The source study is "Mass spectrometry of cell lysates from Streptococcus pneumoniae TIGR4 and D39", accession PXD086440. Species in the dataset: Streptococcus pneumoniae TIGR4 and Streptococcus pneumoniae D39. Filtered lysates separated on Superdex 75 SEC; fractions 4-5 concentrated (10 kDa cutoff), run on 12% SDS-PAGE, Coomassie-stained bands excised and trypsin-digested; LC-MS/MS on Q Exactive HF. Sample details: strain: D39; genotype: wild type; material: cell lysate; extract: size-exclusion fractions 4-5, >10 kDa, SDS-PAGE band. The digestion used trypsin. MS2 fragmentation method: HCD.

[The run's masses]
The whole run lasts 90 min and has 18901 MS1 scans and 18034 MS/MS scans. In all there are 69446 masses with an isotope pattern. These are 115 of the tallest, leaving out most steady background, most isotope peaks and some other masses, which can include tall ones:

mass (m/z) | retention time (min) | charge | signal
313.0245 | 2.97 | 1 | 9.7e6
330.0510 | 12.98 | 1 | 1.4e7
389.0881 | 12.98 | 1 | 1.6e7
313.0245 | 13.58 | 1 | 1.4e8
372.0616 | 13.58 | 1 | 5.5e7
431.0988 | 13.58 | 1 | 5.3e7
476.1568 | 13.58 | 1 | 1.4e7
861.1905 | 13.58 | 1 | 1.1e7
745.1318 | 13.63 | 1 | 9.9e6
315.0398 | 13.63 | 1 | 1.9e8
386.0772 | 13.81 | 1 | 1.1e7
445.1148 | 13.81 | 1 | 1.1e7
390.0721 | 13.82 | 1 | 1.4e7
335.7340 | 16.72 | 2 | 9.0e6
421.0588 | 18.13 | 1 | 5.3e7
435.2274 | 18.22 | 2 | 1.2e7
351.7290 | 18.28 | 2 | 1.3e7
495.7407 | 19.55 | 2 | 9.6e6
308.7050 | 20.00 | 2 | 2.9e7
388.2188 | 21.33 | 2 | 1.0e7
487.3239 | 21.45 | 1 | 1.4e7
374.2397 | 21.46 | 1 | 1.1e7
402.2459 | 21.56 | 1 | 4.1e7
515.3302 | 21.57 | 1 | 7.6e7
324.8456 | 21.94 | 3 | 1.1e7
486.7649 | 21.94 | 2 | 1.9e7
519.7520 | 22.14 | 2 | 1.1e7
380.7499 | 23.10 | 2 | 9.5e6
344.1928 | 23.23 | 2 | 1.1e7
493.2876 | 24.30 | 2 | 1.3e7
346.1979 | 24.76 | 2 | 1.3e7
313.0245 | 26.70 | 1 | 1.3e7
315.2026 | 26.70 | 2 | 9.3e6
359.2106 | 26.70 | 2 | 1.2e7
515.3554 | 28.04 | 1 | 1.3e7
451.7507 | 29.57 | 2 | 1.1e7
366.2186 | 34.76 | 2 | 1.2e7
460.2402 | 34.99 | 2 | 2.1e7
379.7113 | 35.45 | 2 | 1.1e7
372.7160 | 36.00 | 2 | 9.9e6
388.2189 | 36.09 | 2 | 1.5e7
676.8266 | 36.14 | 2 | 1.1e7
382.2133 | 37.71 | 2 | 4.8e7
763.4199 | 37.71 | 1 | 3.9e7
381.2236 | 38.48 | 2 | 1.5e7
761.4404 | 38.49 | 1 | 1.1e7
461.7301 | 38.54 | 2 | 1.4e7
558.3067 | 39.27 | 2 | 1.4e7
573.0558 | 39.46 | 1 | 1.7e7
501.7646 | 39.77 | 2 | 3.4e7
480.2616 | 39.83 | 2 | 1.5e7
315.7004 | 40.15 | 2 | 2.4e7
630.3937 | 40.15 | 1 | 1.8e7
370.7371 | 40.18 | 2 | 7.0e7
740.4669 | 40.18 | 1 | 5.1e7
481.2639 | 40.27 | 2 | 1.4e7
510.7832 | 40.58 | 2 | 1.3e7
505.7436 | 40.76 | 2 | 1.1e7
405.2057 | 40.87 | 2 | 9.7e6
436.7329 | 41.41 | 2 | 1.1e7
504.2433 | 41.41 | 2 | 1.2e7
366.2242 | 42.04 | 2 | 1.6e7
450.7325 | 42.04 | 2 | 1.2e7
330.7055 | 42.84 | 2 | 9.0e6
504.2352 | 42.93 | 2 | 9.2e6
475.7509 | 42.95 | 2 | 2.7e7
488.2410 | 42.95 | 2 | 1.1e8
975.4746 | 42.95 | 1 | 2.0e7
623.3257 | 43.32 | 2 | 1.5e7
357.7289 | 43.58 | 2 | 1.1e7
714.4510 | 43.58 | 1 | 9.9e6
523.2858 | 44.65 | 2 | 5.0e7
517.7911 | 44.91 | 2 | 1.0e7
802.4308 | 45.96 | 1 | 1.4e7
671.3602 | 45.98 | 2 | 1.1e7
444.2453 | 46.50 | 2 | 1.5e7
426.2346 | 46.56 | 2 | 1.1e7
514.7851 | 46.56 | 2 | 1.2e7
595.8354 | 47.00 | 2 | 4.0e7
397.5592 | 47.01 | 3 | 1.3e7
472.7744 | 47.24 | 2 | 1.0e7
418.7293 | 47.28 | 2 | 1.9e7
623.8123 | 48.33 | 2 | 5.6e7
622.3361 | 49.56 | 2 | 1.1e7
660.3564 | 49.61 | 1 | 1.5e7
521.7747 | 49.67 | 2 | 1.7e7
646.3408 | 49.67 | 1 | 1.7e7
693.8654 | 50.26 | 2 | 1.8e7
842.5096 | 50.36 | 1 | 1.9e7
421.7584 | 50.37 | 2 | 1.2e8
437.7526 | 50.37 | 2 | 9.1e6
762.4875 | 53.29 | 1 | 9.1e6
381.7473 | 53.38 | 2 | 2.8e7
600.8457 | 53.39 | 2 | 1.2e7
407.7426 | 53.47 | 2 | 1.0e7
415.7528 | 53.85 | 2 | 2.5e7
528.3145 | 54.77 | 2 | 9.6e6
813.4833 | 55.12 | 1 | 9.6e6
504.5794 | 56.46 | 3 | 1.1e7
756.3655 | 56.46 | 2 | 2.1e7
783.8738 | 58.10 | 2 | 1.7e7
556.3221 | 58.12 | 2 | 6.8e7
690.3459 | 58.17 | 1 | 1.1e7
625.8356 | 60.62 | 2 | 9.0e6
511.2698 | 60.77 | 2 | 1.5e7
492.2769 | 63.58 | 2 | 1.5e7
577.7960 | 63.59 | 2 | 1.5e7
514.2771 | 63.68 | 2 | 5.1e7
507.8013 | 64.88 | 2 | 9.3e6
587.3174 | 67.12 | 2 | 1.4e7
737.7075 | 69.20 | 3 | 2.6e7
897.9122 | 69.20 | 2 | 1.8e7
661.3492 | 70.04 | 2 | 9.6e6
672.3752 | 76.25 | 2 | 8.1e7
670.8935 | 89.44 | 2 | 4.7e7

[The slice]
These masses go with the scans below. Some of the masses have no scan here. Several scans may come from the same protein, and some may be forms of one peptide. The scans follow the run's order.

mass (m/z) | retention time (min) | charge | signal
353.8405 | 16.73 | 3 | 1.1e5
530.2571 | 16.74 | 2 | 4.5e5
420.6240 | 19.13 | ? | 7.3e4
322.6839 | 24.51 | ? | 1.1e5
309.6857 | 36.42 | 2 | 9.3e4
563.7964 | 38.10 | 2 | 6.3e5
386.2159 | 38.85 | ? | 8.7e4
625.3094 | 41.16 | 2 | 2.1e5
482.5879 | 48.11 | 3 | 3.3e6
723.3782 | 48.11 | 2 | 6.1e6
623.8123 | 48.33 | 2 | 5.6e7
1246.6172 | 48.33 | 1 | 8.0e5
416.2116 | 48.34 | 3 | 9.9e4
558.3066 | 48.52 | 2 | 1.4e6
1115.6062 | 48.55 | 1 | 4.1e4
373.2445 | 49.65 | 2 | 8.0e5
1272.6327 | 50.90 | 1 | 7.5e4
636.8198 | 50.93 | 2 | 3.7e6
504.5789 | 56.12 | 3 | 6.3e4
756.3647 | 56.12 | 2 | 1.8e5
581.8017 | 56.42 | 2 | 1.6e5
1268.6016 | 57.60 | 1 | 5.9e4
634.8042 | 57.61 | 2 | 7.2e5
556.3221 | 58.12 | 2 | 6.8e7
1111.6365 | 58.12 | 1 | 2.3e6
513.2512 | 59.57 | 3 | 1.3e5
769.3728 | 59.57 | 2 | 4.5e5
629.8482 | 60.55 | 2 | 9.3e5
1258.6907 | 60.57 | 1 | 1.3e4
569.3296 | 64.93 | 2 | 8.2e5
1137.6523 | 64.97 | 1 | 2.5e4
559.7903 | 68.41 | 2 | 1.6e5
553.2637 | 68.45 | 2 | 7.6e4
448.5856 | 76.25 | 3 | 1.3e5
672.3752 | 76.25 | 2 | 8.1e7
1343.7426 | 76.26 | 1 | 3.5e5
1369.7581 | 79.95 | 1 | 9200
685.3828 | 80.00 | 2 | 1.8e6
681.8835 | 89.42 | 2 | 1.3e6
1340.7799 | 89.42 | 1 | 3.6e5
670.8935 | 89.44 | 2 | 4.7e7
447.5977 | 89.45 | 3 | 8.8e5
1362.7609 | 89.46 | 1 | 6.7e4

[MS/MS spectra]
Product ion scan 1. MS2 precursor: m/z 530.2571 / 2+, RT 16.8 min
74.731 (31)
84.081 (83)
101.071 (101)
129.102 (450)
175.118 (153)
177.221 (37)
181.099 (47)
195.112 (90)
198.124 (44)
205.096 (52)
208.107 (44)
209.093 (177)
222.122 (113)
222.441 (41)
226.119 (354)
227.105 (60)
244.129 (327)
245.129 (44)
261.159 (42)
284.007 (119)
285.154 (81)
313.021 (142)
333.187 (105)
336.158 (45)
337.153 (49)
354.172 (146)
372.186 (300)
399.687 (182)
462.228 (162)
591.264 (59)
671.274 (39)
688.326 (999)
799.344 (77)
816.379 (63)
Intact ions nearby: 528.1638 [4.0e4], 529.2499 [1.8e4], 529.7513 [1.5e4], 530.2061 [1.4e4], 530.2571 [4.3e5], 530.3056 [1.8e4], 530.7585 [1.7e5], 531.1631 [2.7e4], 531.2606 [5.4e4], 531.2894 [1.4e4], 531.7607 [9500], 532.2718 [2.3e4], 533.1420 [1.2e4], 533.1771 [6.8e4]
Assigned peaks: 84.081 -> immonium K-NH3; 101.071 -> immonium Q; 175.118 -> y1; 226.119 -> b2-H2O; 227.105 -> b2-NH3; 244.129 -> b2; 333.187 -> y3; 354.172 -> b3-H2O; 372.186 -> b3; 399.687 -> b7²⁺; 462.228 -> y4; 591.264 -> y5; 688.326 -> y6; 799.344 -> y7-NH3; 816.379 -> y7
Proposed peptides:
1. DKQPEEASR	99%

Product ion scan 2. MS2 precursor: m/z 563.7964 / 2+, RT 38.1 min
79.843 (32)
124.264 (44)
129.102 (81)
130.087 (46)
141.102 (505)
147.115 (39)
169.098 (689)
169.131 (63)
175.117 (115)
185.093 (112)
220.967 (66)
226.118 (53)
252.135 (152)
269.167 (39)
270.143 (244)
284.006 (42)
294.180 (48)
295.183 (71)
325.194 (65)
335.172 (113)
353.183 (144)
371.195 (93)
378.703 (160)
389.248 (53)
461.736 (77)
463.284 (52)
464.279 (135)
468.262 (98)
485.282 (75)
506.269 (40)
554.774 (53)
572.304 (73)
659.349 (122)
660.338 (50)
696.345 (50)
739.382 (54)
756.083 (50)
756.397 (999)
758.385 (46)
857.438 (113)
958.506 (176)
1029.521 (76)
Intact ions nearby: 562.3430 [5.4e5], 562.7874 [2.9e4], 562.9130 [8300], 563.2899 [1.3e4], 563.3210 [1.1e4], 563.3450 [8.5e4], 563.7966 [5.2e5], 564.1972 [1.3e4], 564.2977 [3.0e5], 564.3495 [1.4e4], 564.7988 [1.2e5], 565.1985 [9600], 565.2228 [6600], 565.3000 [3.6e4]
Assigned peaks: 141.102 -> a2; 169.098 -> b2; 175.117 -> y1; 185.093 -> PS internal; 252.135 -> b3-H2O; 270.143 -> b3; 353.183 -> b4-H2O; 371.195 -> b4; 378.703 -> y7²⁺; 468.262 -> y4-NH3; 485.282 -> y4; 506.269 -> y10-H2O²⁺; 572.304 -> y5; 659.349 -> y6; 739.382 -> y7-NH3; 756.397 -> y7; 857.438 -> y8; 958.506 -> y9; 1029.521 -> y10
Proposed peptides:
1. PATTPSSPNVR	99%

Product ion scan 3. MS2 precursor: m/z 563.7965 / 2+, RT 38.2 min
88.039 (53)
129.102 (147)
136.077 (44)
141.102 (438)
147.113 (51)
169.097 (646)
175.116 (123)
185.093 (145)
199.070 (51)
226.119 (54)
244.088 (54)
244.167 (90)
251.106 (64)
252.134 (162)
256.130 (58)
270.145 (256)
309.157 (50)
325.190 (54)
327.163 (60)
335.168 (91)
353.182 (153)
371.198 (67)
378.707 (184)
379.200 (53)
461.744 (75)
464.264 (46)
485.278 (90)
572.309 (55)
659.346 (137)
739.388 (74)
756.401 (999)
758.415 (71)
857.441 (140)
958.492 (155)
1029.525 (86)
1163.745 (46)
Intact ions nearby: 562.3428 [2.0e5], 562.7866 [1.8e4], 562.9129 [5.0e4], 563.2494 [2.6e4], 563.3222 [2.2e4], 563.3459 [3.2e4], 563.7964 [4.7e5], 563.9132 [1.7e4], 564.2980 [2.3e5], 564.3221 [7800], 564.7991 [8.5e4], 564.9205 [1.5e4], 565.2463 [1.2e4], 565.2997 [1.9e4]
Same precursor as scan 2 and at about the same time. The peaks in common include that scan's y4, y5, y6, y7, y7²⁺, y8, y9 and y10.
Assigned peaks: 141.102 -> a2; 169.097 -> b2; 175.116 -> y1; 185.093 -> PS internal; 252.134 -> b3-H2O; 270.145 -> b3; 353.182 -> b4-H2O; 371.198 -> b4; 378.707 -> y7²⁺; 485.278 -> y4; 572.309 -> y5; 659.346 -> y6; 739.388 -> y7-NH3; 756.401 -> y7; 857.441 -> y8; 958.492 -> y9; 1029.525 -> y10
Proposed peptides:
1. PATTPSSPNVR	99%

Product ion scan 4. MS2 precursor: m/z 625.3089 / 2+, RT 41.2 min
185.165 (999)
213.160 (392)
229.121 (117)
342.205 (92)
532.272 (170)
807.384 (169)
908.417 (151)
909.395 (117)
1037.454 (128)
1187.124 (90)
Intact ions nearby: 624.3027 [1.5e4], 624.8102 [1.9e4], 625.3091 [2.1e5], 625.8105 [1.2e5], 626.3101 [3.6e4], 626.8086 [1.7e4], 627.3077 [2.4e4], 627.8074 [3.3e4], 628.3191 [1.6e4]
Assigned peaks: 185.165 -> a2; 213.160 -> b2; 342.205 -> b3; 532.272 -> y5; 908.417 -> y9; 1037.454 -> y10
Proposed peptides:
1. IVETGSMNEAAK	90%

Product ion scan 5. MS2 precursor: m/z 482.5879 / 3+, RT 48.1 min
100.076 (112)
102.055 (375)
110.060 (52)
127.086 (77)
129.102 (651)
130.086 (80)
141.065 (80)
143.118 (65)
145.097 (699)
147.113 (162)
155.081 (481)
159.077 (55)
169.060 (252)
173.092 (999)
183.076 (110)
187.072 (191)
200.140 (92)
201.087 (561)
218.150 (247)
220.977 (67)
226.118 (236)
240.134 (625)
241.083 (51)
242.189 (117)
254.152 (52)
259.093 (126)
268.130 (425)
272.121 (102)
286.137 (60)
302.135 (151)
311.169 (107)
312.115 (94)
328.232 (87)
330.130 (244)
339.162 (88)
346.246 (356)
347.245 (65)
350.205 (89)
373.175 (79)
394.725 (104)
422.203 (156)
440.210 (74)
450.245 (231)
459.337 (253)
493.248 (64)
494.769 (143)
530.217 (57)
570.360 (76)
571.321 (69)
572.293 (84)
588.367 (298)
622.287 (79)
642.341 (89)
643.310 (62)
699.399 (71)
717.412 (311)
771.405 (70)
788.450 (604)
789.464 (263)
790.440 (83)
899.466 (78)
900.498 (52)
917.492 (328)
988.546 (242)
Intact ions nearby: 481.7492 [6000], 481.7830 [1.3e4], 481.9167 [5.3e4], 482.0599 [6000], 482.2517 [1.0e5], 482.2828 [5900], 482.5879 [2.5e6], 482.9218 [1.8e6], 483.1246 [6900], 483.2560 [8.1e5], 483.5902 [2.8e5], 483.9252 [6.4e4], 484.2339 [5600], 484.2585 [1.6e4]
Assigned peaks: 102.055 -> a1; 129.102 -> y1-H2O; 130.086 -> y1-NH3; 145.097 -> AT-CO internal; 147.113 -> y1; 155.081 -> AT-H2O internal; 159.077 -> a2; 169.060 -> b2-H2O; 173.092 -> AT internal; 183.076 -> AE-H2O internal; 187.072 -> b2; 200.140 -> y2-H2O; 201.087 -> AE internal; 218.150 -> y2; 241.083 -> EE-H2O internal; 259.093 -> EE internal; 268.130 -> b3-H2O; 286.137 -> b3; 302.135 -> TAE internal; 328.232 -> y3-H2O; 330.130 -> EAE internal; 339.162 -> b4-H2O; 346.246 -> y3; 350.205 -> y6-H2O²⁺; 394.725 -> y7²⁺; 440.210 -> b5-H2O; 450.245 -> y8-H2O²⁺; 459.337 -> y4; 494.769 -> y9²⁺; 570.360 -> y5-H2O; 572.293 -> y11-NH3²⁺; 588.367 -> y5; 699.399 -> y6-H2O; 717.412 -> y6; 788.450 -> y7; 899.466 -> y8-H2O; 917.492 -> y8; 988.546 -> y9
Proposed peptides:
1. EGVATAEAEEIKAK	99%

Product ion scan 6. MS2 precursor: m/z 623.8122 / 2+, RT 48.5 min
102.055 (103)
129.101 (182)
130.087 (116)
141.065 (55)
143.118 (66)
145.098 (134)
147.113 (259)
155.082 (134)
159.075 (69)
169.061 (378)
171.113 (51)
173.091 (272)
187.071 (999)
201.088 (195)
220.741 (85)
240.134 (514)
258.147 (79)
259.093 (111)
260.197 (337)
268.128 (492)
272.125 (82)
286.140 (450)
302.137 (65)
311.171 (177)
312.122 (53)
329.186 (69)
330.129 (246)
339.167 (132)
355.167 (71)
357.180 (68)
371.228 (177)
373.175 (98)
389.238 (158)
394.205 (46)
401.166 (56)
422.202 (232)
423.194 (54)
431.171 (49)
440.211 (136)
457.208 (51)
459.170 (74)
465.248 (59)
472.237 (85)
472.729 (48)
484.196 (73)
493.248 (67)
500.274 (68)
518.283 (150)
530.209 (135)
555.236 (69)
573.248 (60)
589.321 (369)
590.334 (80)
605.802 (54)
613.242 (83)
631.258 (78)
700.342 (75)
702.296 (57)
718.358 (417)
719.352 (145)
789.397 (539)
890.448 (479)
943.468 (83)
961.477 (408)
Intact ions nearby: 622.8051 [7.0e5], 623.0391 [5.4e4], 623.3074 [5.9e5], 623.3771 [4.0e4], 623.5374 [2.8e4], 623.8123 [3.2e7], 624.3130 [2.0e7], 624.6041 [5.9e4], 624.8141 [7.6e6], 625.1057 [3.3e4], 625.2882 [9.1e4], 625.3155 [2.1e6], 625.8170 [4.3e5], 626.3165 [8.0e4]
Relative to scan 5, this peptide measures about 199.13 Da lighter. The peaks in common include scan 5's b2, b3 and y1. Shifted by that mass: scan 5's y5 to 389.238 (y3 here), y6 to 518.283 (y4 here), y7 to 589.321 (y5 here), y8 to 718.358 (y6 here), y9 to 789.397 (y7 here).
Assigned peaks: 102.055 -> a1; 129.101 -> y1-H2O; 130.087 -> y1-NH3; 143.118 -> VA-CO internal; 145.098 -> AT-CO internal; 147.113 -> y1; 155.082 -> AT-H2O internal; 159.075 -> a2; 169.061 -> b2-H2O; 171.113 -> VA internal; 173.091 -> AT internal; 187.071 -> b2; 201.088 -> AE internal; 258.147 -> a3; 259.093 -> EE internal; 260.197 -> y2; 268.128 -> b3-H2O; 272.125 -> AEA internal; 286.140 -> b3; 302.137 -> TAE internal; 312.122 -> EAE-H2O internal; 330.129 -> EAE internal; 339.167 -> b4-H2O; 357.180 -> b4; 371.228 -> y3-H2O; 389.238 -> y3; 401.166 -> AEAE internal; 440.211 -> b5-H2O; 459.170 -> EAEE internal; 472.237 -> y9-H2O²⁺; 472.729 -> y9-NH3²⁺; 500.274 -> y4-H2O; 518.283 -> y4; 589.321 -> y5; 700.342 -> y6-H2O; 718.358 -> y6; 789.397 -> y7; 890.448 -> y8; 943.468 -> y9-H2O; 961.477 -> y9
Proposed peptides:
1. EGVATAEAEEIK	99%

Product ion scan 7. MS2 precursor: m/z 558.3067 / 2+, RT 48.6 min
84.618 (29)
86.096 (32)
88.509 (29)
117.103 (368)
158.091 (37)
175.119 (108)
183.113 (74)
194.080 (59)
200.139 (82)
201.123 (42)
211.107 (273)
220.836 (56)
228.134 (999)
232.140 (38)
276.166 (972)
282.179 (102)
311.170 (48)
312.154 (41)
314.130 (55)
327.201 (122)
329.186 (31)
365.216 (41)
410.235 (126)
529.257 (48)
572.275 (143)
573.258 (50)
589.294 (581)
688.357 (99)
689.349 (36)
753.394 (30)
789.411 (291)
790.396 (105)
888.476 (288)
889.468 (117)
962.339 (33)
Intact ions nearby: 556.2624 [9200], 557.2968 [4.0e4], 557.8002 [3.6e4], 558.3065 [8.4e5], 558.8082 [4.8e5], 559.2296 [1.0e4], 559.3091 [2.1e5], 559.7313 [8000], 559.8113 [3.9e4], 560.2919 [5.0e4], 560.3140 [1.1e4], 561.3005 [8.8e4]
Assigned peaks: 158.091 -> y1-NH3; 175.119 -> y1; 183.113 -> VT-H2O internal; 200.139 -> a2; 201.123 -> VT internal; 211.107 -> b2-NH3; 228.134 -> b2; 276.166 -> y2; 327.201 -> b3; 410.235 -> b4-H2O; 589.294 -> y5; 688.357 -> y6; 789.411 -> y7; 888.476 -> y8
Proposed peptides:
1. VQVTVPTDTR	99%

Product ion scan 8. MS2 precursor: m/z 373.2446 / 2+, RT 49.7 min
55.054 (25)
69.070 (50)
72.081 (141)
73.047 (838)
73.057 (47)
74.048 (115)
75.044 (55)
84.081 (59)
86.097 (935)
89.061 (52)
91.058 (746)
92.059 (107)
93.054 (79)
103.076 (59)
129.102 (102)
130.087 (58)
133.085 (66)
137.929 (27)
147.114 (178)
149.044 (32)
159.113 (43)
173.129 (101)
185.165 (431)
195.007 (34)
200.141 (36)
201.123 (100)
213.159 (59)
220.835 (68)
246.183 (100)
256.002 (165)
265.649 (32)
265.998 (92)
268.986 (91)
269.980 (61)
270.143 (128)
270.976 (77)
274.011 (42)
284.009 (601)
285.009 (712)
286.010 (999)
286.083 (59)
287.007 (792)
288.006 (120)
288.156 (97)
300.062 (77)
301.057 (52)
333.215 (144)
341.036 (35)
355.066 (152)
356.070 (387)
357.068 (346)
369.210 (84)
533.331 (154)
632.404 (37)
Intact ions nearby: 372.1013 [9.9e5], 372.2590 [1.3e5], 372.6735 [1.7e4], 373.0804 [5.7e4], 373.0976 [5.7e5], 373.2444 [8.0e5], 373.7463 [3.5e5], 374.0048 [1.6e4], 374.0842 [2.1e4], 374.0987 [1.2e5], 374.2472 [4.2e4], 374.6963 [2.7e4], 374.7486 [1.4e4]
Assigned peaks: 72.081 -> immonium V; 84.081 -> immonium K-NH3; 86.097 -> immonium L/I; 129.102 -> y1-H2O; 130.087 -> y1-NH3; 147.114 -> y1; 185.165 -> a2; 213.159 -> b2; 246.183 -> y2; 288.156 -> SIS internal; 333.215 -> y3; 533.331 -> y5; 632.404 -> y6
Proposed peptides:
1. IVSISVK	65%

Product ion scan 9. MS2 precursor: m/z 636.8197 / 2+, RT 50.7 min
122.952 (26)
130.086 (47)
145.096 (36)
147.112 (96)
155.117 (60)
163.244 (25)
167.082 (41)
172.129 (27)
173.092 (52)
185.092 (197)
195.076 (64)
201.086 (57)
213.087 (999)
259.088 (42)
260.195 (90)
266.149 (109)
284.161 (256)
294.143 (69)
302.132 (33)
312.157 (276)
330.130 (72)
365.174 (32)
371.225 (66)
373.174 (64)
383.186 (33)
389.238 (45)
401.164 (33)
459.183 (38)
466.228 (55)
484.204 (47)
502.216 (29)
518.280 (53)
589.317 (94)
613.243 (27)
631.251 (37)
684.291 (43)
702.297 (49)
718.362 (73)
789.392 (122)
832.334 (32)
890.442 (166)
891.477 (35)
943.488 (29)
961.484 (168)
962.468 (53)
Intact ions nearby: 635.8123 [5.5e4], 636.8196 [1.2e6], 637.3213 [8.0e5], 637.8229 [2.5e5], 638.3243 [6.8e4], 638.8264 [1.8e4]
Compared with scan 6, this peptide measures about 26.02 Da heavier. Recurring here: scan 6's y2, y3, y4, y5, y6, y7, y8 and y9. Shifted by that mass: scan 6's b2 to 213.087, b3 to 312.157, b4 to 383.186.
Assigned peaks: 130.086 -> y1-NH3; 145.096 -> AT-CO internal; 147.112 -> y1; 173.092 -> AT internal; 185.092 -> a2; 195.076 -> b2-H2O; 201.086 -> AE internal; 213.087 -> b2; 260.195 -> y2; 284.161 -> a3; 294.143 -> b3-H2O; 302.132 -> TAE internal; 312.157 -> b3; 330.130 -> EAE internal; 371.225 -> y3-H2O; 383.186 -> b4; 389.238 -> y3; 401.164 -> AEAE internal; 466.228 -> b5-H2O; 518.280 -> y4; 589.317 -> y5; 718.362 -> y6; 789.392 -> y7; 890.442 -> y8; 943.488 -> y9-H2O; 961.484 -> y9
Proposed peptides:
1. [Delta:H(2)C(2)]-EGVATAEAEEIK	85%

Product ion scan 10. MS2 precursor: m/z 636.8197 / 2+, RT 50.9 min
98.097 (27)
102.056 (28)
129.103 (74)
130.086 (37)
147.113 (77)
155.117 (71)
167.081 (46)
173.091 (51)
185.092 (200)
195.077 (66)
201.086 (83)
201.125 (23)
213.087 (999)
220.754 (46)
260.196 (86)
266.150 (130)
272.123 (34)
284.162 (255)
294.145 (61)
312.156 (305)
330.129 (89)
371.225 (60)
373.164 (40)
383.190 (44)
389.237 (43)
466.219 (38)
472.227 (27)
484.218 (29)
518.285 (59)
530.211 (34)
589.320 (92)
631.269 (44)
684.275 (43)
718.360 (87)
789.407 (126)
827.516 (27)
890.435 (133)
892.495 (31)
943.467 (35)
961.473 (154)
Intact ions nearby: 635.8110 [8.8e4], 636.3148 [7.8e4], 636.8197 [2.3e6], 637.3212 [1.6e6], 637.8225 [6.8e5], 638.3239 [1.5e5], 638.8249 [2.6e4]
Same precursor as scan 9 and at about the same time. Recurring here: that scan's y2, y3, y4, y5, y6, y7, y8 and y9.
Assigned peaks: 102.056 -> immonium E; 129.103 -> y1-H2O; 130.086 -> y1-NH3; 147.113 -> y1; 173.091 -> AT internal; 185.092 -> a2; 195.077 -> b2-H2O; 201.086 -> AE internal; 213.087 -> b2; 260.196 -> y2; 272.123 -> AEA internal; 284.162 -> a3; 294.145 -> b3-H2O; 312.156 -> b3; 330.129 -> EAE internal; 371.225 -> y3-H2O; 383.190 -> b4; 389.237 -> y3; 518.285 -> y4; 589.320 -> y5; 718.360 -> y6; 789.407 -> y7; 890.435 -> y8; 943.467 -> y9-H2O; 961.473 -> y9
Proposed peptides:
1. [Delta:H(2)C(2)]-EGVATAEAEEIK	85%

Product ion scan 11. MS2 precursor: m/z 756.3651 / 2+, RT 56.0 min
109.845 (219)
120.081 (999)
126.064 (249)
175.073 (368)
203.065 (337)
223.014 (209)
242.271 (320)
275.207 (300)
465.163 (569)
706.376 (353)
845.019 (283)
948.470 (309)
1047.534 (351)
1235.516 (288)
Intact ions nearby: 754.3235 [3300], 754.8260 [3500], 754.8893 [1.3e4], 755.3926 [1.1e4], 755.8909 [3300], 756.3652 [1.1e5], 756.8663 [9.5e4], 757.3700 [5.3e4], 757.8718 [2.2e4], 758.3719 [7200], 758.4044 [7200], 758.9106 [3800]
Assigned peaks: 120.081 -> immonium F; 175.073 -> a2; 203.065 -> b2; 275.207 -> y2; 465.163 -> b4; 706.376 -> y7
Proposed peptides:
1. DSFDVELTSAGDKK	90%

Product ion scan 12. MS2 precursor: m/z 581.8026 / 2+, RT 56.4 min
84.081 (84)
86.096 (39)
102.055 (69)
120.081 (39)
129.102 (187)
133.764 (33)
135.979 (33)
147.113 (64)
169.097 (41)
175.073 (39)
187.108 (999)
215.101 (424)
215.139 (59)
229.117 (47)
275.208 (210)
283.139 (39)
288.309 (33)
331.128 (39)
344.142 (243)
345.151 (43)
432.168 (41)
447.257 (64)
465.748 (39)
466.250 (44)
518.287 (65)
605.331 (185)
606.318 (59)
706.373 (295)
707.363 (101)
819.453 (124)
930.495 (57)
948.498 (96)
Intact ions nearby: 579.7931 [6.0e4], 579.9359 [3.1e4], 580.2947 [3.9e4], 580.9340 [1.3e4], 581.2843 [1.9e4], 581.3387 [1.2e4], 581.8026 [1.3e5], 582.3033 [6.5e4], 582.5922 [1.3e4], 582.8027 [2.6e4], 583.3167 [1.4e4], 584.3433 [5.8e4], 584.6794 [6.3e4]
Assigned peaks: 84.081 -> immonium K-NH3; 86.096 -> immonium L/I; 102.055 -> immonium E; 129.102 -> y1-H2O; 147.113 -> y1; 187.108 -> a2; 215.101 -> b2; 215.139 -> LT internal; 229.117 -> VE internal; 275.208 -> y2; 344.142 -> b3; 447.257 -> y4; 465.748 -> y9-H2O²⁺; 466.250 -> y9-H2O²⁺+i; 518.287 -> y5; 605.331 -> y6; 706.373 -> y7; 819.453 -> y8; 930.495 -> y9-H2O; 948.498 -> y9
Proposed peptides:
1. DVELTSAGDKK	99%

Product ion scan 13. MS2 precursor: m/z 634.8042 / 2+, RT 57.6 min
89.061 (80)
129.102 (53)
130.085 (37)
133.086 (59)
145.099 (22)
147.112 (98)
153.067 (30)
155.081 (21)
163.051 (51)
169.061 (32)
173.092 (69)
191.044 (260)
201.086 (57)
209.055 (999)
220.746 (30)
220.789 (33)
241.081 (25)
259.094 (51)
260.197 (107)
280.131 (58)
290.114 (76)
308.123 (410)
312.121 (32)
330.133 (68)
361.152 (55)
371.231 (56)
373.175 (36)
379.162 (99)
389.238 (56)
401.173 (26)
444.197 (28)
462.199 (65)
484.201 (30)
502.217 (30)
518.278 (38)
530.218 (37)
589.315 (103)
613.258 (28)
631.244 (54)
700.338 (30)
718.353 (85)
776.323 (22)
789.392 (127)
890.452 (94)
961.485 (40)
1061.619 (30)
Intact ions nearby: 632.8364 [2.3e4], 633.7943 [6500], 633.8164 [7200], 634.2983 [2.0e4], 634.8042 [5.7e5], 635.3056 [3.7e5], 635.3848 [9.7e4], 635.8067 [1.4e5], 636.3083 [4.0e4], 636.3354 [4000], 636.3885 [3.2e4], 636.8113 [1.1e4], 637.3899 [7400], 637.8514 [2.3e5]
Compared with scan 6, the neutral mass is about 21.98 Da heavier. The peaks in common include scan 6's y2, y3, y4, y5, y6, y7, y8 and y9. Shifted by that mass: scan 6's b2 to 209.055, b3 to 308.123, b4 to 379.162.
Assigned peaks: 129.102 -> y1-H2O; 130.085 -> y1-NH3; 147.112 -> y1; 155.081 -> AT-H2O internal; 173.092 -> AT internal; 191.044 -> b2-H2O; 201.086 -> AE internal; 209.055 -> b2; 241.081 -> EE-H2O internal; 259.094 -> EE internal; 260.197 -> y2; 280.131 -> a3; 290.114 -> b3-H2O; 308.123 -> b3; 361.152 -> b4-H2O; 371.231 -> y3-H2O; 379.162 -> b4; 389.238 -> y3; 462.199 -> b5-H2O; 518.278 -> y4; 589.315 -> y5; 700.338 -> y6-H2O; 718.353 -> y6; 789.392 -> y7; 890.452 -> y8; 961.485 -> y9
Proposed peptides:
1. EGVATAEAEEIK, carrying a sodium ion in place of a proton (+21.982 Da) at an undetermined site	90%

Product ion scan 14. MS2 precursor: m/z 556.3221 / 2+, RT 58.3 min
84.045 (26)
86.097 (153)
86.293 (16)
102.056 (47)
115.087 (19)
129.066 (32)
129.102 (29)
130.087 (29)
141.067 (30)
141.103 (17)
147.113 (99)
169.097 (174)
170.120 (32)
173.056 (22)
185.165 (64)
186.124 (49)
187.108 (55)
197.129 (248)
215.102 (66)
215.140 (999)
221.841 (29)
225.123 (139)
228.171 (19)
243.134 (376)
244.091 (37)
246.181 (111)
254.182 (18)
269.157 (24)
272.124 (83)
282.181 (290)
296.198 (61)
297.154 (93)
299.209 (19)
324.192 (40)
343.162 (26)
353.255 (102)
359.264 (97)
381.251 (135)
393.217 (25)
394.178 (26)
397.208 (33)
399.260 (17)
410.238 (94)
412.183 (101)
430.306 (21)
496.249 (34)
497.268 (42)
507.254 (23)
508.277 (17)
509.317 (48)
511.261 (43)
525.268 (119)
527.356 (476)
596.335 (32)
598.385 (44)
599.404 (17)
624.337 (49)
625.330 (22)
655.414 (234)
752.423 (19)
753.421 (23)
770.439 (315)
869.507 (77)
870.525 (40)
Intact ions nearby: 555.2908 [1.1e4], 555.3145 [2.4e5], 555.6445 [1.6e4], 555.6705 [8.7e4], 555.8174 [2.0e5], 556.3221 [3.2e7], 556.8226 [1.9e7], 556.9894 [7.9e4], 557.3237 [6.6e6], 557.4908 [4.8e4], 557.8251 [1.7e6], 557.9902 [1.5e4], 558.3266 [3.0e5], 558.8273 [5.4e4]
Assigned peaks: 84.045 -> immonium E-H2O; 86.097 -> immonium L/I; 102.056 -> a1; 129.066 -> GA internal; 129.102 -> y1-H2O; 130.087 -> y1-NH3; 141.103 -> AP-CO internal; 147.113 -> y1; 169.097 -> AP internal; 173.056 -> DG internal; 187.108 -> VD-CO internal; 215.102 -> VD internal; 215.140 -> a2; 225.123 -> b2-H2O; 228.171 -> y2-H2O; 243.134 -> b2; 244.091 -> DGA internal; 246.181 -> y2; 272.124 -> VDG internal; 282.181 -> PAL internal; 297.154 -> GAPA internal; 324.192 -> b3-H2O; 343.162 -> VDGA internal; 359.264 -> y3; 381.251 -> PALV internal; 430.306 -> y4; 527.356 -> y5; 598.385 -> y6; 655.414 -> y7; 752.423 -> y8-H2O; 753.421 -> y8-NH3; 770.439 -> y8; 869.507 -> y9
Proposed peptides:
1. ELVDGAPALVK	99%

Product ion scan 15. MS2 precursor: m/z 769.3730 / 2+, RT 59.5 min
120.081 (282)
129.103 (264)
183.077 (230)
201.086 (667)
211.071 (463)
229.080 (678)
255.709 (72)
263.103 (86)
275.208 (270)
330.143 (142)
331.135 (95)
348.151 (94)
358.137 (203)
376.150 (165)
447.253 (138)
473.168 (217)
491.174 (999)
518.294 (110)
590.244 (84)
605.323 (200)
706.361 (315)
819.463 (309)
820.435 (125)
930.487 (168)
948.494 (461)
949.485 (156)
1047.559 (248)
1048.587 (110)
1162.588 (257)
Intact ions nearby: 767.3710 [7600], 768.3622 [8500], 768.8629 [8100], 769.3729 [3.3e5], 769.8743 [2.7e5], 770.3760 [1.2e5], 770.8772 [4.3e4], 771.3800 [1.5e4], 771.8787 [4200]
Against scan 11, the neutral mass is about 26.02 Da heavier. The peaks in common include scan 11's y2 and y7. Moved by the same mass: that scan's b2 to 229.080, b4 to 491.174.
Assigned peaks: 120.081 -> immonium F; 129.103 -> y1-H2O; 201.086 -> a2; 211.071 -> b2-H2O; 229.080 -> b2; 263.103 -> FD internal; 275.208 -> y2; 348.151 -> a3; 358.137 -> b3-H2O; 376.150 -> b3; 447.253 -> y4; 473.168 -> b4-H2O; 491.174 -> b4; 518.294 -> y5; 590.244 -> b5; 605.323 -> y6; 706.361 -> y7; 819.463 -> y8; 930.487 -> y9-H2O; 948.494 -> y9; 1047.559 -> y10; 1162.588 -> y11
Proposed peptides:
1. [Delta:H(2)C(2)]-DSFDVELTSAGDKK	90%

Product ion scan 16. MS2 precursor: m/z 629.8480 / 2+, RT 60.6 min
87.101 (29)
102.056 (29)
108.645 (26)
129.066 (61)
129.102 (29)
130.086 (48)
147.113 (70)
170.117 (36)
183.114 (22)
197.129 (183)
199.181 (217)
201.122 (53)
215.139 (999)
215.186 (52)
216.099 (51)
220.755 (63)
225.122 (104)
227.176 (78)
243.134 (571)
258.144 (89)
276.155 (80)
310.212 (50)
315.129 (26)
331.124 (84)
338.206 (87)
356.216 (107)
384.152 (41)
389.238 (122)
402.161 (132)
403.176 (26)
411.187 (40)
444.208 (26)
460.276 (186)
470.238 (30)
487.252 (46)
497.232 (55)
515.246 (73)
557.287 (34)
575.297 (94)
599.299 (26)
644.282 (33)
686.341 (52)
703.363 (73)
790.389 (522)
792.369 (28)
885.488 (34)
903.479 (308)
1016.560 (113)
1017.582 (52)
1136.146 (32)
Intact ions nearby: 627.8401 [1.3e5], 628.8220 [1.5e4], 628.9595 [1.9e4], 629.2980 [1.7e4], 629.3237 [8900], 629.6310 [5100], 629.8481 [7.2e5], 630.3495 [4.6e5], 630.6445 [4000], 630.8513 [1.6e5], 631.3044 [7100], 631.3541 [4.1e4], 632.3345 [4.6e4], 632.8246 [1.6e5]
Assigned peaks: 102.056 -> a1; 129.102 -> y1-H2O; 130.086 -> y1-NH3; 147.113 -> y1; 183.114 -> LS-H2O internal; 199.181 -> II-CO internal; 201.122 -> LS internal; 215.139 -> a2; 216.099 -> SQ internal; 225.122 -> b2-H2O; 227.176 -> II internal; 243.134 -> b2; 258.144 -> y2-H2O; 276.155 -> y2; 315.129 -> QDA internal; 331.124 -> SQD internal; 338.206 -> b3-H2O; 356.216 -> b3; 389.238 -> y3; 402.161 -> SQDA internal; 444.208 -> LSQD internal; 460.276 -> y4; 557.287 -> y5-H2O; 575.297 -> y5; 703.363 -> y6; 790.389 -> y7; 903.479 -> y8; 1016.560 -> y9
Proposed peptides:
1. EIILSQDALEK	99%

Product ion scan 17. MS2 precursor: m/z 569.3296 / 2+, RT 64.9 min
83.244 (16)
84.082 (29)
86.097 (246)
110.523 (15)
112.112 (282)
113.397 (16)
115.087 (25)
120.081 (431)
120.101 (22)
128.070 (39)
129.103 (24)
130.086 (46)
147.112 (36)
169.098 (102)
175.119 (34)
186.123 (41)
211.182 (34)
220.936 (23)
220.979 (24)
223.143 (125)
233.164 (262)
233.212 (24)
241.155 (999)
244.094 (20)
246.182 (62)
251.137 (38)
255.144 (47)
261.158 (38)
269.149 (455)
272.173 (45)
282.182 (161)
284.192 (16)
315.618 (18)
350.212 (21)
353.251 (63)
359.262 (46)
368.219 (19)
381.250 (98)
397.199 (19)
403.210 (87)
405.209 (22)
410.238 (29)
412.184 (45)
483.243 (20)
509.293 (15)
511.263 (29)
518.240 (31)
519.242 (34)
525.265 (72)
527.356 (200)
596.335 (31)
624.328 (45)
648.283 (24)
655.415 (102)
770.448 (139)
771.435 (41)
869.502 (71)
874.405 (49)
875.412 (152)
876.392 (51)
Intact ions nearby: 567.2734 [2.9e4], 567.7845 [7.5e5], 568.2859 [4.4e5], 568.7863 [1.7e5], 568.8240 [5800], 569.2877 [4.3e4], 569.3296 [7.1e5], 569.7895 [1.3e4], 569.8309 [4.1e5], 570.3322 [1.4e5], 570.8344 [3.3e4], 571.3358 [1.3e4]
Against scan 14, the neutral mass is about 26.02 Da heavier. Recurring here: scan 14's y1, y2, y3, y5, y7, y8 and y9. Shifted by that mass: that scan's b2 to 269.149.
Assigned peaks: 84.082 -> immonium K-NH3; 86.097 -> immonium L/I; 128.070 -> a1; 129.103 -> y1-H2O; 130.086 -> y1-NH3; 147.112 -> y1; 169.098 -> AP internal; 241.155 -> a2; 244.094 -> DGA internal; 246.182 -> y2; 251.137 -> b2-H2O; 269.149 -> b2; 282.182 -> PAL internal; 350.212 -> b3-H2O; 359.262 -> y3; 368.219 -> b3; 381.250 -> PALV internal; 483.243 -> b4; 527.356 -> y5; 655.415 -> y7; 770.448 -> y8; 869.502 -> y9
Proposed peptides:
1. [Delta:H(2)C(2)]-ELVDGAPALVK	85%

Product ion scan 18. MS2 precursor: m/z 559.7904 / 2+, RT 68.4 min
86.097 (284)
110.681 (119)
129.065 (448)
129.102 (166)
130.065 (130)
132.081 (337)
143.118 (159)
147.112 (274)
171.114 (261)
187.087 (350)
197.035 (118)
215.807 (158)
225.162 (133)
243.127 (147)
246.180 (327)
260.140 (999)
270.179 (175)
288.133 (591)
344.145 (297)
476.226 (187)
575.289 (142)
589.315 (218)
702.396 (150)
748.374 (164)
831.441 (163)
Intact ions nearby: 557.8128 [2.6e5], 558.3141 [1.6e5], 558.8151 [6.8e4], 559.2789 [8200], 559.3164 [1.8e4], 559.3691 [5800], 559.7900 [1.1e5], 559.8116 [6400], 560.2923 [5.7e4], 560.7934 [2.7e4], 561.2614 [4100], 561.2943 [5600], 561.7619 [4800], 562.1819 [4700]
Assigned peaks: 86.097 -> immonium L/I; 129.102 -> y1-H2O; 147.112 -> y1; 246.180 -> y2; 260.140 -> a2; 288.133 -> b2; 344.145 -> IDD internal; 589.315 -> y5; 702.396 -> y6; 831.441 -> y7
Proposed peptides:
1. TWEIIDDVK	65%
2. TWEILDDVK	35%

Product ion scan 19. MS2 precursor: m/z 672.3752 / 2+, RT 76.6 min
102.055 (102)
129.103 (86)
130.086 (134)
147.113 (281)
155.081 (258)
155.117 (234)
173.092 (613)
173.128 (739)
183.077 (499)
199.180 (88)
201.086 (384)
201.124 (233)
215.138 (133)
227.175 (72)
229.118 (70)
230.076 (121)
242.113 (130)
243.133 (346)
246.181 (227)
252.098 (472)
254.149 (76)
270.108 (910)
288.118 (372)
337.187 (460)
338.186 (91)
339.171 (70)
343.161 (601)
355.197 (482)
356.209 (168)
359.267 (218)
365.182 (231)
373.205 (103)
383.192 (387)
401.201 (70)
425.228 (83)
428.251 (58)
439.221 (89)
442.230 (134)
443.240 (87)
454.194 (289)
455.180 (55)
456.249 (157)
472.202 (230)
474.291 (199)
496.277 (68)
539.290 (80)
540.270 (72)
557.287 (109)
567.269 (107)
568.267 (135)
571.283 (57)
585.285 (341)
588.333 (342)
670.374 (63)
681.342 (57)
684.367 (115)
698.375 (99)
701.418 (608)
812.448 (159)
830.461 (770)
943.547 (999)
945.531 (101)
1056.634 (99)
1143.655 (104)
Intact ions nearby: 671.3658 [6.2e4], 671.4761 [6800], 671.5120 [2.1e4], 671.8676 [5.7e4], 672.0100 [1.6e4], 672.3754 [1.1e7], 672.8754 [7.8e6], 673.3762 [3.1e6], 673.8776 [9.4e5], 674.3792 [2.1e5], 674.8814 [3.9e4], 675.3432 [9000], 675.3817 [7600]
Assigned peaks: 102.055 -> a1; 129.103 -> y1-H2O; 130.086 -> y1-NH3; 147.113 -> y1; 173.092 -> a2; 173.128 -> SI-CO internal; 183.077 -> b2-H2O; 199.180 -> IL-CO internal; 201.086 -> b2; 201.124 -> SI internal; 215.138 -> LE-CO internal; 227.175 -> IL internal; 229.118 -> DL internal; 230.076 -> ND internal; 243.133 -> LE internal; 246.181 -> y2; 270.108 -> b3-H2O; 288.118 -> b3; 343.161 -> LND internal; 359.267 -> y3; 373.205 -> a4; 383.192 -> b4-H2O; 401.201 -> b4; 442.230 -> NDLV internal; 472.202 -> ELND internal; 474.291 -> y4; 496.277 -> b5-H2O; 588.333 -> y5; 701.418 -> y6; 812.448 -> y7-H2O; 830.461 -> y7; 943.547 -> y8; 1056.634 -> y9; 1143.655 -> y10
Proposed peptides:
1. EASILELNDLVK	99%

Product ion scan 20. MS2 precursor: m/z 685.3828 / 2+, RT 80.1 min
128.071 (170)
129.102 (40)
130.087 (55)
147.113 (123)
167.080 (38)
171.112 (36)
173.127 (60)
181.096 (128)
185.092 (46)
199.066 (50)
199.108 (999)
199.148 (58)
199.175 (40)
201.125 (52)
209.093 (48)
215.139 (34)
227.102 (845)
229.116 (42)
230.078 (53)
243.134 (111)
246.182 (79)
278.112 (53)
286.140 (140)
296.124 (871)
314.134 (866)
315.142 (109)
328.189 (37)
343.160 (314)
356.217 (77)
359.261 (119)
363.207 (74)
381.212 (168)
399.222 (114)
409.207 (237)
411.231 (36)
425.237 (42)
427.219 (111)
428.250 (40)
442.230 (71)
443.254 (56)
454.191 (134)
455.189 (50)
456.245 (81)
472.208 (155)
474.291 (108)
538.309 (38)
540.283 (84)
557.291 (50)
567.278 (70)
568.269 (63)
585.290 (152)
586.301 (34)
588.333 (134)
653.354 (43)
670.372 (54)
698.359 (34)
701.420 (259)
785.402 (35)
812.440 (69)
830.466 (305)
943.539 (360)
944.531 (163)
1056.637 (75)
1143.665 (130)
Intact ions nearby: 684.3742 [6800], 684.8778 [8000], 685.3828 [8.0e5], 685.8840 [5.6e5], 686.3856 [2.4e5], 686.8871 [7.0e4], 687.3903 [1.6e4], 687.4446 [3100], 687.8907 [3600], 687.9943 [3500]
Against scan 19, the neutral mass is about 26.02 Da heavier. The peaks in common include scan 19's y3, y4, y5, y6, y7, y8, y9 and y10. Moved by the same mass: that scan's b2 to 227.102, b3 to 314.134, b4 to 427.219.
Assigned peaks: 128.071 -> a1; 129.102 -> y1-H2O; 130.087 -> y1-NH3; 147.113 -> y1; 173.127 -> SI-CO internal; 199.108 -> a2; 201.125 -> SI internal; 209.093 -> b2-H2O; 215.139 -> LE-CO internal; 227.102 -> b2; 229.116 -> DL internal; 230.078 -> ND internal; 243.134 -> LE internal; 246.182 -> y2; 286.140 -> a3; 296.124 -> b3-H2O; 314.134 -> b3; 328.189 -> DLV internal; 343.160 -> LND internal; 356.217 -> ILE internal; 359.261 -> y3; 399.222 -> a4; 409.207 -> b4-H2O; 427.219 -> b4; 442.230 -> NDLV internal; 456.245 -> LNDL internal; 474.291 -> y4; 588.333 -> y5; 701.420 -> y6; 812.440 -> y7-H2O; 830.466 -> y7; 943.539 -> y8; 1056.637 -> y9; 1143.665 -> y10
Proposed peptides:
1. [Delta:H(2)C(2)]-EASILELNDLVK	85%

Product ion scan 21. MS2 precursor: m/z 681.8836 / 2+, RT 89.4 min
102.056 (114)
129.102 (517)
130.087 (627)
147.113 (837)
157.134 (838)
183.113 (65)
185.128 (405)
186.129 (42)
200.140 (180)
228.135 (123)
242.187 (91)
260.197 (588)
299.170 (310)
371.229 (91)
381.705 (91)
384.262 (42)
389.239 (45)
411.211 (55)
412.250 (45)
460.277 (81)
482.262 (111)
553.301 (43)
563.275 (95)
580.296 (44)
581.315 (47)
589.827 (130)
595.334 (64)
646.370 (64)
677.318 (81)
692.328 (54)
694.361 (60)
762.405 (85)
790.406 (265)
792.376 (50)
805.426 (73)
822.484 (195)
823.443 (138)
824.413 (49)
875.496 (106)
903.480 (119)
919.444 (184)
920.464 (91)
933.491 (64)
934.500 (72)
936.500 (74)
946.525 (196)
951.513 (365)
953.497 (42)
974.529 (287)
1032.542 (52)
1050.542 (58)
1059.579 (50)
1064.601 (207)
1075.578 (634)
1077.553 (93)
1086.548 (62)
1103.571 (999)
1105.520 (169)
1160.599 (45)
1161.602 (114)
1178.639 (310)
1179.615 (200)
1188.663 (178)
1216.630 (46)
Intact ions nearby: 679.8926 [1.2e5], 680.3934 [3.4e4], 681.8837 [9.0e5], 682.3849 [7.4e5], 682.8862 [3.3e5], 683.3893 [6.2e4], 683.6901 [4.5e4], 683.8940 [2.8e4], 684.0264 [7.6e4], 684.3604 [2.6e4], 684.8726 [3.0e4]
Assigned peaks: 102.056 -> immonium E; 129.102 -> y1-H2O; 130.087 -> y1-NH3; 147.113 -> y1; 157.134 -> a2; 185.128 -> b2; 186.129 -> b2+i; 200.140 -> LN-CO internal; 228.135 -> LN internal; 242.187 -> y2-H2O; 260.197 -> y2; 299.170 -> b3; 371.229 -> y3-H2O; 389.239 -> y3; 460.277 -> y4; 563.275 -> b5; 581.315 -> y10-NH3²⁺; 589.827 -> y10²⁺; 646.370 -> y11²⁺; 677.318 -> b6; 790.406 -> b7; 951.513 -> y8; 974.529 -> b9; 1064.601 -> y9; 1075.578 -> a10; 1086.548 -> b10-NH3; 1103.571 -> b10; 1178.639 -> y10
Proposed peptides:
1. ALNIENIIAEIK with a sodium ion in place of a proton (+21.982 Da) (unlocalised)	90%

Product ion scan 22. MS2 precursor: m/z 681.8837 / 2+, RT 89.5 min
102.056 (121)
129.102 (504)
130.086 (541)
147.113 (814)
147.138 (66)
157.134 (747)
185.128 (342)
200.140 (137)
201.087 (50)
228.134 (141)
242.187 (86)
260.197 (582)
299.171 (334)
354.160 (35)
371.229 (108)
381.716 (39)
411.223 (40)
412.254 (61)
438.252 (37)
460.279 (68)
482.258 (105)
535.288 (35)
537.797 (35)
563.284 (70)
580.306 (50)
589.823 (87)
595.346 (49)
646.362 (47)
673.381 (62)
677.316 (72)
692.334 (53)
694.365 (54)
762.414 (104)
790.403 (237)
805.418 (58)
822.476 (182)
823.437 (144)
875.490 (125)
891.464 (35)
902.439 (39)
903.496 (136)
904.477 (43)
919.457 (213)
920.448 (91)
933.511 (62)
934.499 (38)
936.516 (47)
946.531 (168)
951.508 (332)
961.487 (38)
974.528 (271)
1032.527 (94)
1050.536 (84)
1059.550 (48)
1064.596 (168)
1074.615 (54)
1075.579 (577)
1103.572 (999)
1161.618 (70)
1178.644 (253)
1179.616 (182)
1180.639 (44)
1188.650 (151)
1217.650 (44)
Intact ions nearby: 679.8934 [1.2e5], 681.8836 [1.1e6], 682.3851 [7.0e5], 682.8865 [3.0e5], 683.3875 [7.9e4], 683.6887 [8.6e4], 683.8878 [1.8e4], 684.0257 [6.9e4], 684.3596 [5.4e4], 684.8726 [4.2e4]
The same precursor as scan 21 and at about the same time. Recurring here: scan 21's y1, y2, y4, y8, y9, y10, y10²⁺ and y11²⁺.
Assigned peaks: 102.056 -> immonium E; 129.102 -> y1-H2O; 130.086 -> y1-NH3; 147.113 -> y1; 157.134 -> a2; 185.128 -> b2; 200.140 -> LN-CO internal; 201.087 -> AE internal; 228.134 -> LN internal; 242.187 -> y2-H2O; 260.197 -> y2; 299.171 -> b3; 371.229 -> y3-H2O; 412.254 -> b4; 460.279 -> y4; 535.288 -> a5; 563.284 -> b5; 589.823 -> y10²⁺; 646.362 -> y11²⁺; 673.381 -> parent-NH3²⁺; 677.316 -> b6; 762.414 -> a7; 790.403 -> b7; 875.490 -> a8; 903.496 -> b8; 933.511 -> y8-H2O; 934.499 -> y8-NH3; 946.531 -> a9; 951.508 -> y8; 974.528 -> b9; 1064.596 -> y9; 1075.579 -> a10; 1103.572 -> b10; 1161.618 -> y10-NH3; 1178.644 -> y10
Proposed peptides:
1. ALNIENIIAEIK and a sodium ion in place of a proton (+21.982 Da), position not fixed by the fragments	90%

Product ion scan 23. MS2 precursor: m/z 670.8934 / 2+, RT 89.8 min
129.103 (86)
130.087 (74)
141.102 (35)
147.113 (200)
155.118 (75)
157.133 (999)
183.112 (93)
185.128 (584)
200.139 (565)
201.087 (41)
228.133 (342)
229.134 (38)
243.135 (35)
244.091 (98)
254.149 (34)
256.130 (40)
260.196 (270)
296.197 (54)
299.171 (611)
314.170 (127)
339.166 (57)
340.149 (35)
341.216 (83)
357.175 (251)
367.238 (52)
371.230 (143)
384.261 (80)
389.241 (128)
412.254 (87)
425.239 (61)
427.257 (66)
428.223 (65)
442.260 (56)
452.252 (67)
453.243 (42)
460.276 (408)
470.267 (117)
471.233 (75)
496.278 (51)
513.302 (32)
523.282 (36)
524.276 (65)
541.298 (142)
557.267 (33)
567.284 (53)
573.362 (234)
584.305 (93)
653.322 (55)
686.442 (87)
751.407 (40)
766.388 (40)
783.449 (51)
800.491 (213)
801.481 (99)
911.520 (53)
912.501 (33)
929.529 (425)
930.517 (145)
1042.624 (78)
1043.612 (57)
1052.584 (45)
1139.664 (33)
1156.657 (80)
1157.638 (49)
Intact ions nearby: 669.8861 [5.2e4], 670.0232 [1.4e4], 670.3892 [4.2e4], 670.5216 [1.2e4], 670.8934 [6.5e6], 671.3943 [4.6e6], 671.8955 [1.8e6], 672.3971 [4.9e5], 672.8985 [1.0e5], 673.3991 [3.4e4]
Compared with scan 21, the neutral mass is about 21.98 Da lighter. Recurring here: that scan's b2, b3, y1, y2, y3 and y4. Moved by the same mass: scan 21's b5 to 541.298, y8 to 929.529, y9 to 1042.624, y10 to 1156.657.
Assigned peaks: 129.103 -> y1-H2O; 130.087 -> y1-NH3; 147.113 -> y1; 157.133 -> a2; 185.128 -> b2; 200.139 -> LN-CO internal; 201.087 -> AE internal; 228.133 -> LN internal; 229.134 -> LN internal+i; 243.135 -> IE internal; 244.091 -> EN internal; 260.196 -> y2; 299.171 -> b3; 314.170 -> IAE internal; 339.166 -> NIE-H2O internal; 341.216 -> LNI internal; 357.175 -> NIE internal; 371.230 -> y3-H2O; 384.261 -> a4; 389.241 -> y3; 412.254 -> b4; 427.257 -> IIAE internal; 442.260 -> y4-H2O; 460.276 -> y4; 513.302 -> y9-NH3²⁺; 523.282 -> b5-H2O; 524.276 -> b5-NH3; 541.298 -> b5; 573.362 -> y5; 686.442 -> y6; 751.407 -> b7-NH3; 800.491 -> y7; 911.520 -> y8-H2O; 912.501 -> y8-NH3; 929.529 -> y8; 1042.624 -> y9; 1156.657 -> y10
Proposed peptides:
1. ALNIENIIAEIK	99%

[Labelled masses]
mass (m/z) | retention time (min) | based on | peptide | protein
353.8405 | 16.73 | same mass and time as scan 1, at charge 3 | DKQPEEASR | cps2C
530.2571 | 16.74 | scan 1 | DKQPEEASR | cps2C
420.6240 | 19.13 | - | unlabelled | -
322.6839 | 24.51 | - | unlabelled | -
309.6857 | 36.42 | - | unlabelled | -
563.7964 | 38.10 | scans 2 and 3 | PATTPSSPNVR | cps2C
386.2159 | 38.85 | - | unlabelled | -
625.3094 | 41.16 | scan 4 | IVETGSMNEAAK | Transcriptional regulator, putative (A0A0H2ZQ29)
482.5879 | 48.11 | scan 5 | EGVATAEAEEIKAK | rplL
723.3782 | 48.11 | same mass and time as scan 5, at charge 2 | EGVATAEAEEIKAK | rplL
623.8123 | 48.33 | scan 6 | EGVATAEAEEIK | rplL
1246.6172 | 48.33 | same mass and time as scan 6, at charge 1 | EGVATAEAEEIK | rplL
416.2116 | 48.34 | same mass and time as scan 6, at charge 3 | EGVATAEAEEIK | rplL
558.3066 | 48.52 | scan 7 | VQVTVPTDTR | cps2C
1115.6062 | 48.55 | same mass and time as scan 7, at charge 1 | VQVTVPTDTR | cps2C
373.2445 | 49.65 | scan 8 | IVSISVK (uncertain) | cps2C, if the peptide is right
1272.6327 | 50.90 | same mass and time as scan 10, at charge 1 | [Delta:H(2)C(2)]-EGVATAEAEEIK | rplL
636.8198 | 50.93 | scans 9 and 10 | [Delta:H(2)C(2)]-EGVATAEAEEIK | rplL
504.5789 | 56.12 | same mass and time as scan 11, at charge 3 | DSFDVELTSAGDKK | rplL
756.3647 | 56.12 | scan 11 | DSFDVELTSAGDKK | rplL
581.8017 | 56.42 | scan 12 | DVELTSAGDKK | rplL
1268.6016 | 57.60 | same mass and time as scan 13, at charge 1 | EGVATAEAEEIK, carrying a sodium ion in place of a proton (+21.982 Da) at an undetermined site | rplL
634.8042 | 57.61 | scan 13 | EGVATAEAEEIK with a sodium ion in place of a proton (+21.982 Da); the site is not settled | rplL
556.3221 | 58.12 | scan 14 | ELVDGAPALVK | rplL
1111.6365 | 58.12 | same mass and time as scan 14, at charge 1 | ELVDGAPALVK | rplL
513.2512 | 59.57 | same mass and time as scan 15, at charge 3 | [Delta:H(2)C(2)]-DSFDVELTSAGDKK | rplL
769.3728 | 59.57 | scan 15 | [Delta:H(2)C(2)]-DSFDVELTSAGDKK | rplL
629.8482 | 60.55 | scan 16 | EIILSQDALEK | cps2C
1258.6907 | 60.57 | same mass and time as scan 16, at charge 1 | EIILSQDALEK | cps2C
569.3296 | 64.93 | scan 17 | [Delta:H(2)C(2)]-ELVDGAPALVK | rplL
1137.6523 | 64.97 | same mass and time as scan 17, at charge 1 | [Delta:H(2)C(2)]-ELVDGAPALVK | rplL
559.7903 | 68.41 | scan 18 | TWEIIDDVK (I or L uncertain) | Transcriptional regulator, putative (A0A0H2ZQ29)
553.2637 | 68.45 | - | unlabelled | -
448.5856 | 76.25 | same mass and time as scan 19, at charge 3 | EASILELNDLVK | rplL
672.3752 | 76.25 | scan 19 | EASILELNDLVK | rplL
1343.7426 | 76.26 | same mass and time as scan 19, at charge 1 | EASILELNDLVK | rplL
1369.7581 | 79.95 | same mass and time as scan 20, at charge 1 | [Delta:H(2)C(2)]-EASILELNDLVK | rplL
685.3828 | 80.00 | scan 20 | [Delta:H(2)C(2)]-EASILELNDLVK | rplL
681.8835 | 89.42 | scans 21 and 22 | ALNIENIIAEIK + a sodium ion in place of a proton (+21.982 Da) (site open) | rplL
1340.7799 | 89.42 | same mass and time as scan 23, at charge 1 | ALNIENIIAEIK | rplL
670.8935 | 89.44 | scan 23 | ALNIENIIAEIK | rplL
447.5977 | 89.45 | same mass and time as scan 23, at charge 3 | ALNIENIIAEIK | rplL
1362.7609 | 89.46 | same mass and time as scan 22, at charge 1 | ALNIENIIAEIK with a sodium ion in place of a proton (+21.982 Da); the site is not settled | rplL

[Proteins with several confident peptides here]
- Scans 1, 2, 3, 7 and 16: 4 peptides of Capsular polysaccharide biosynthesis protein CpsC (cps2C, Q9ZII7). These scans cover residues 84-94, 112-121, 129-137 and 167-177 of its 230 residues. Scan 8 may belong here too.
- Scans 4 and 18: 2 peptides of Transcriptional regulator, putative (SPD_0588, A0A0H2ZQ29). These scans cover residues 32-43 and 147-155 of its 322 residues.
- Scans 5, 6, 9, 10, 11, 12, 13, 14, 15, 17, 19, 20, 21, 22 and 23: 7 peptides of Large ribosomal subunit protein bL12 (rplL, Q04JZ4). These scans cover residues 2-25, 54-67 and 87-111 of its 122 residues.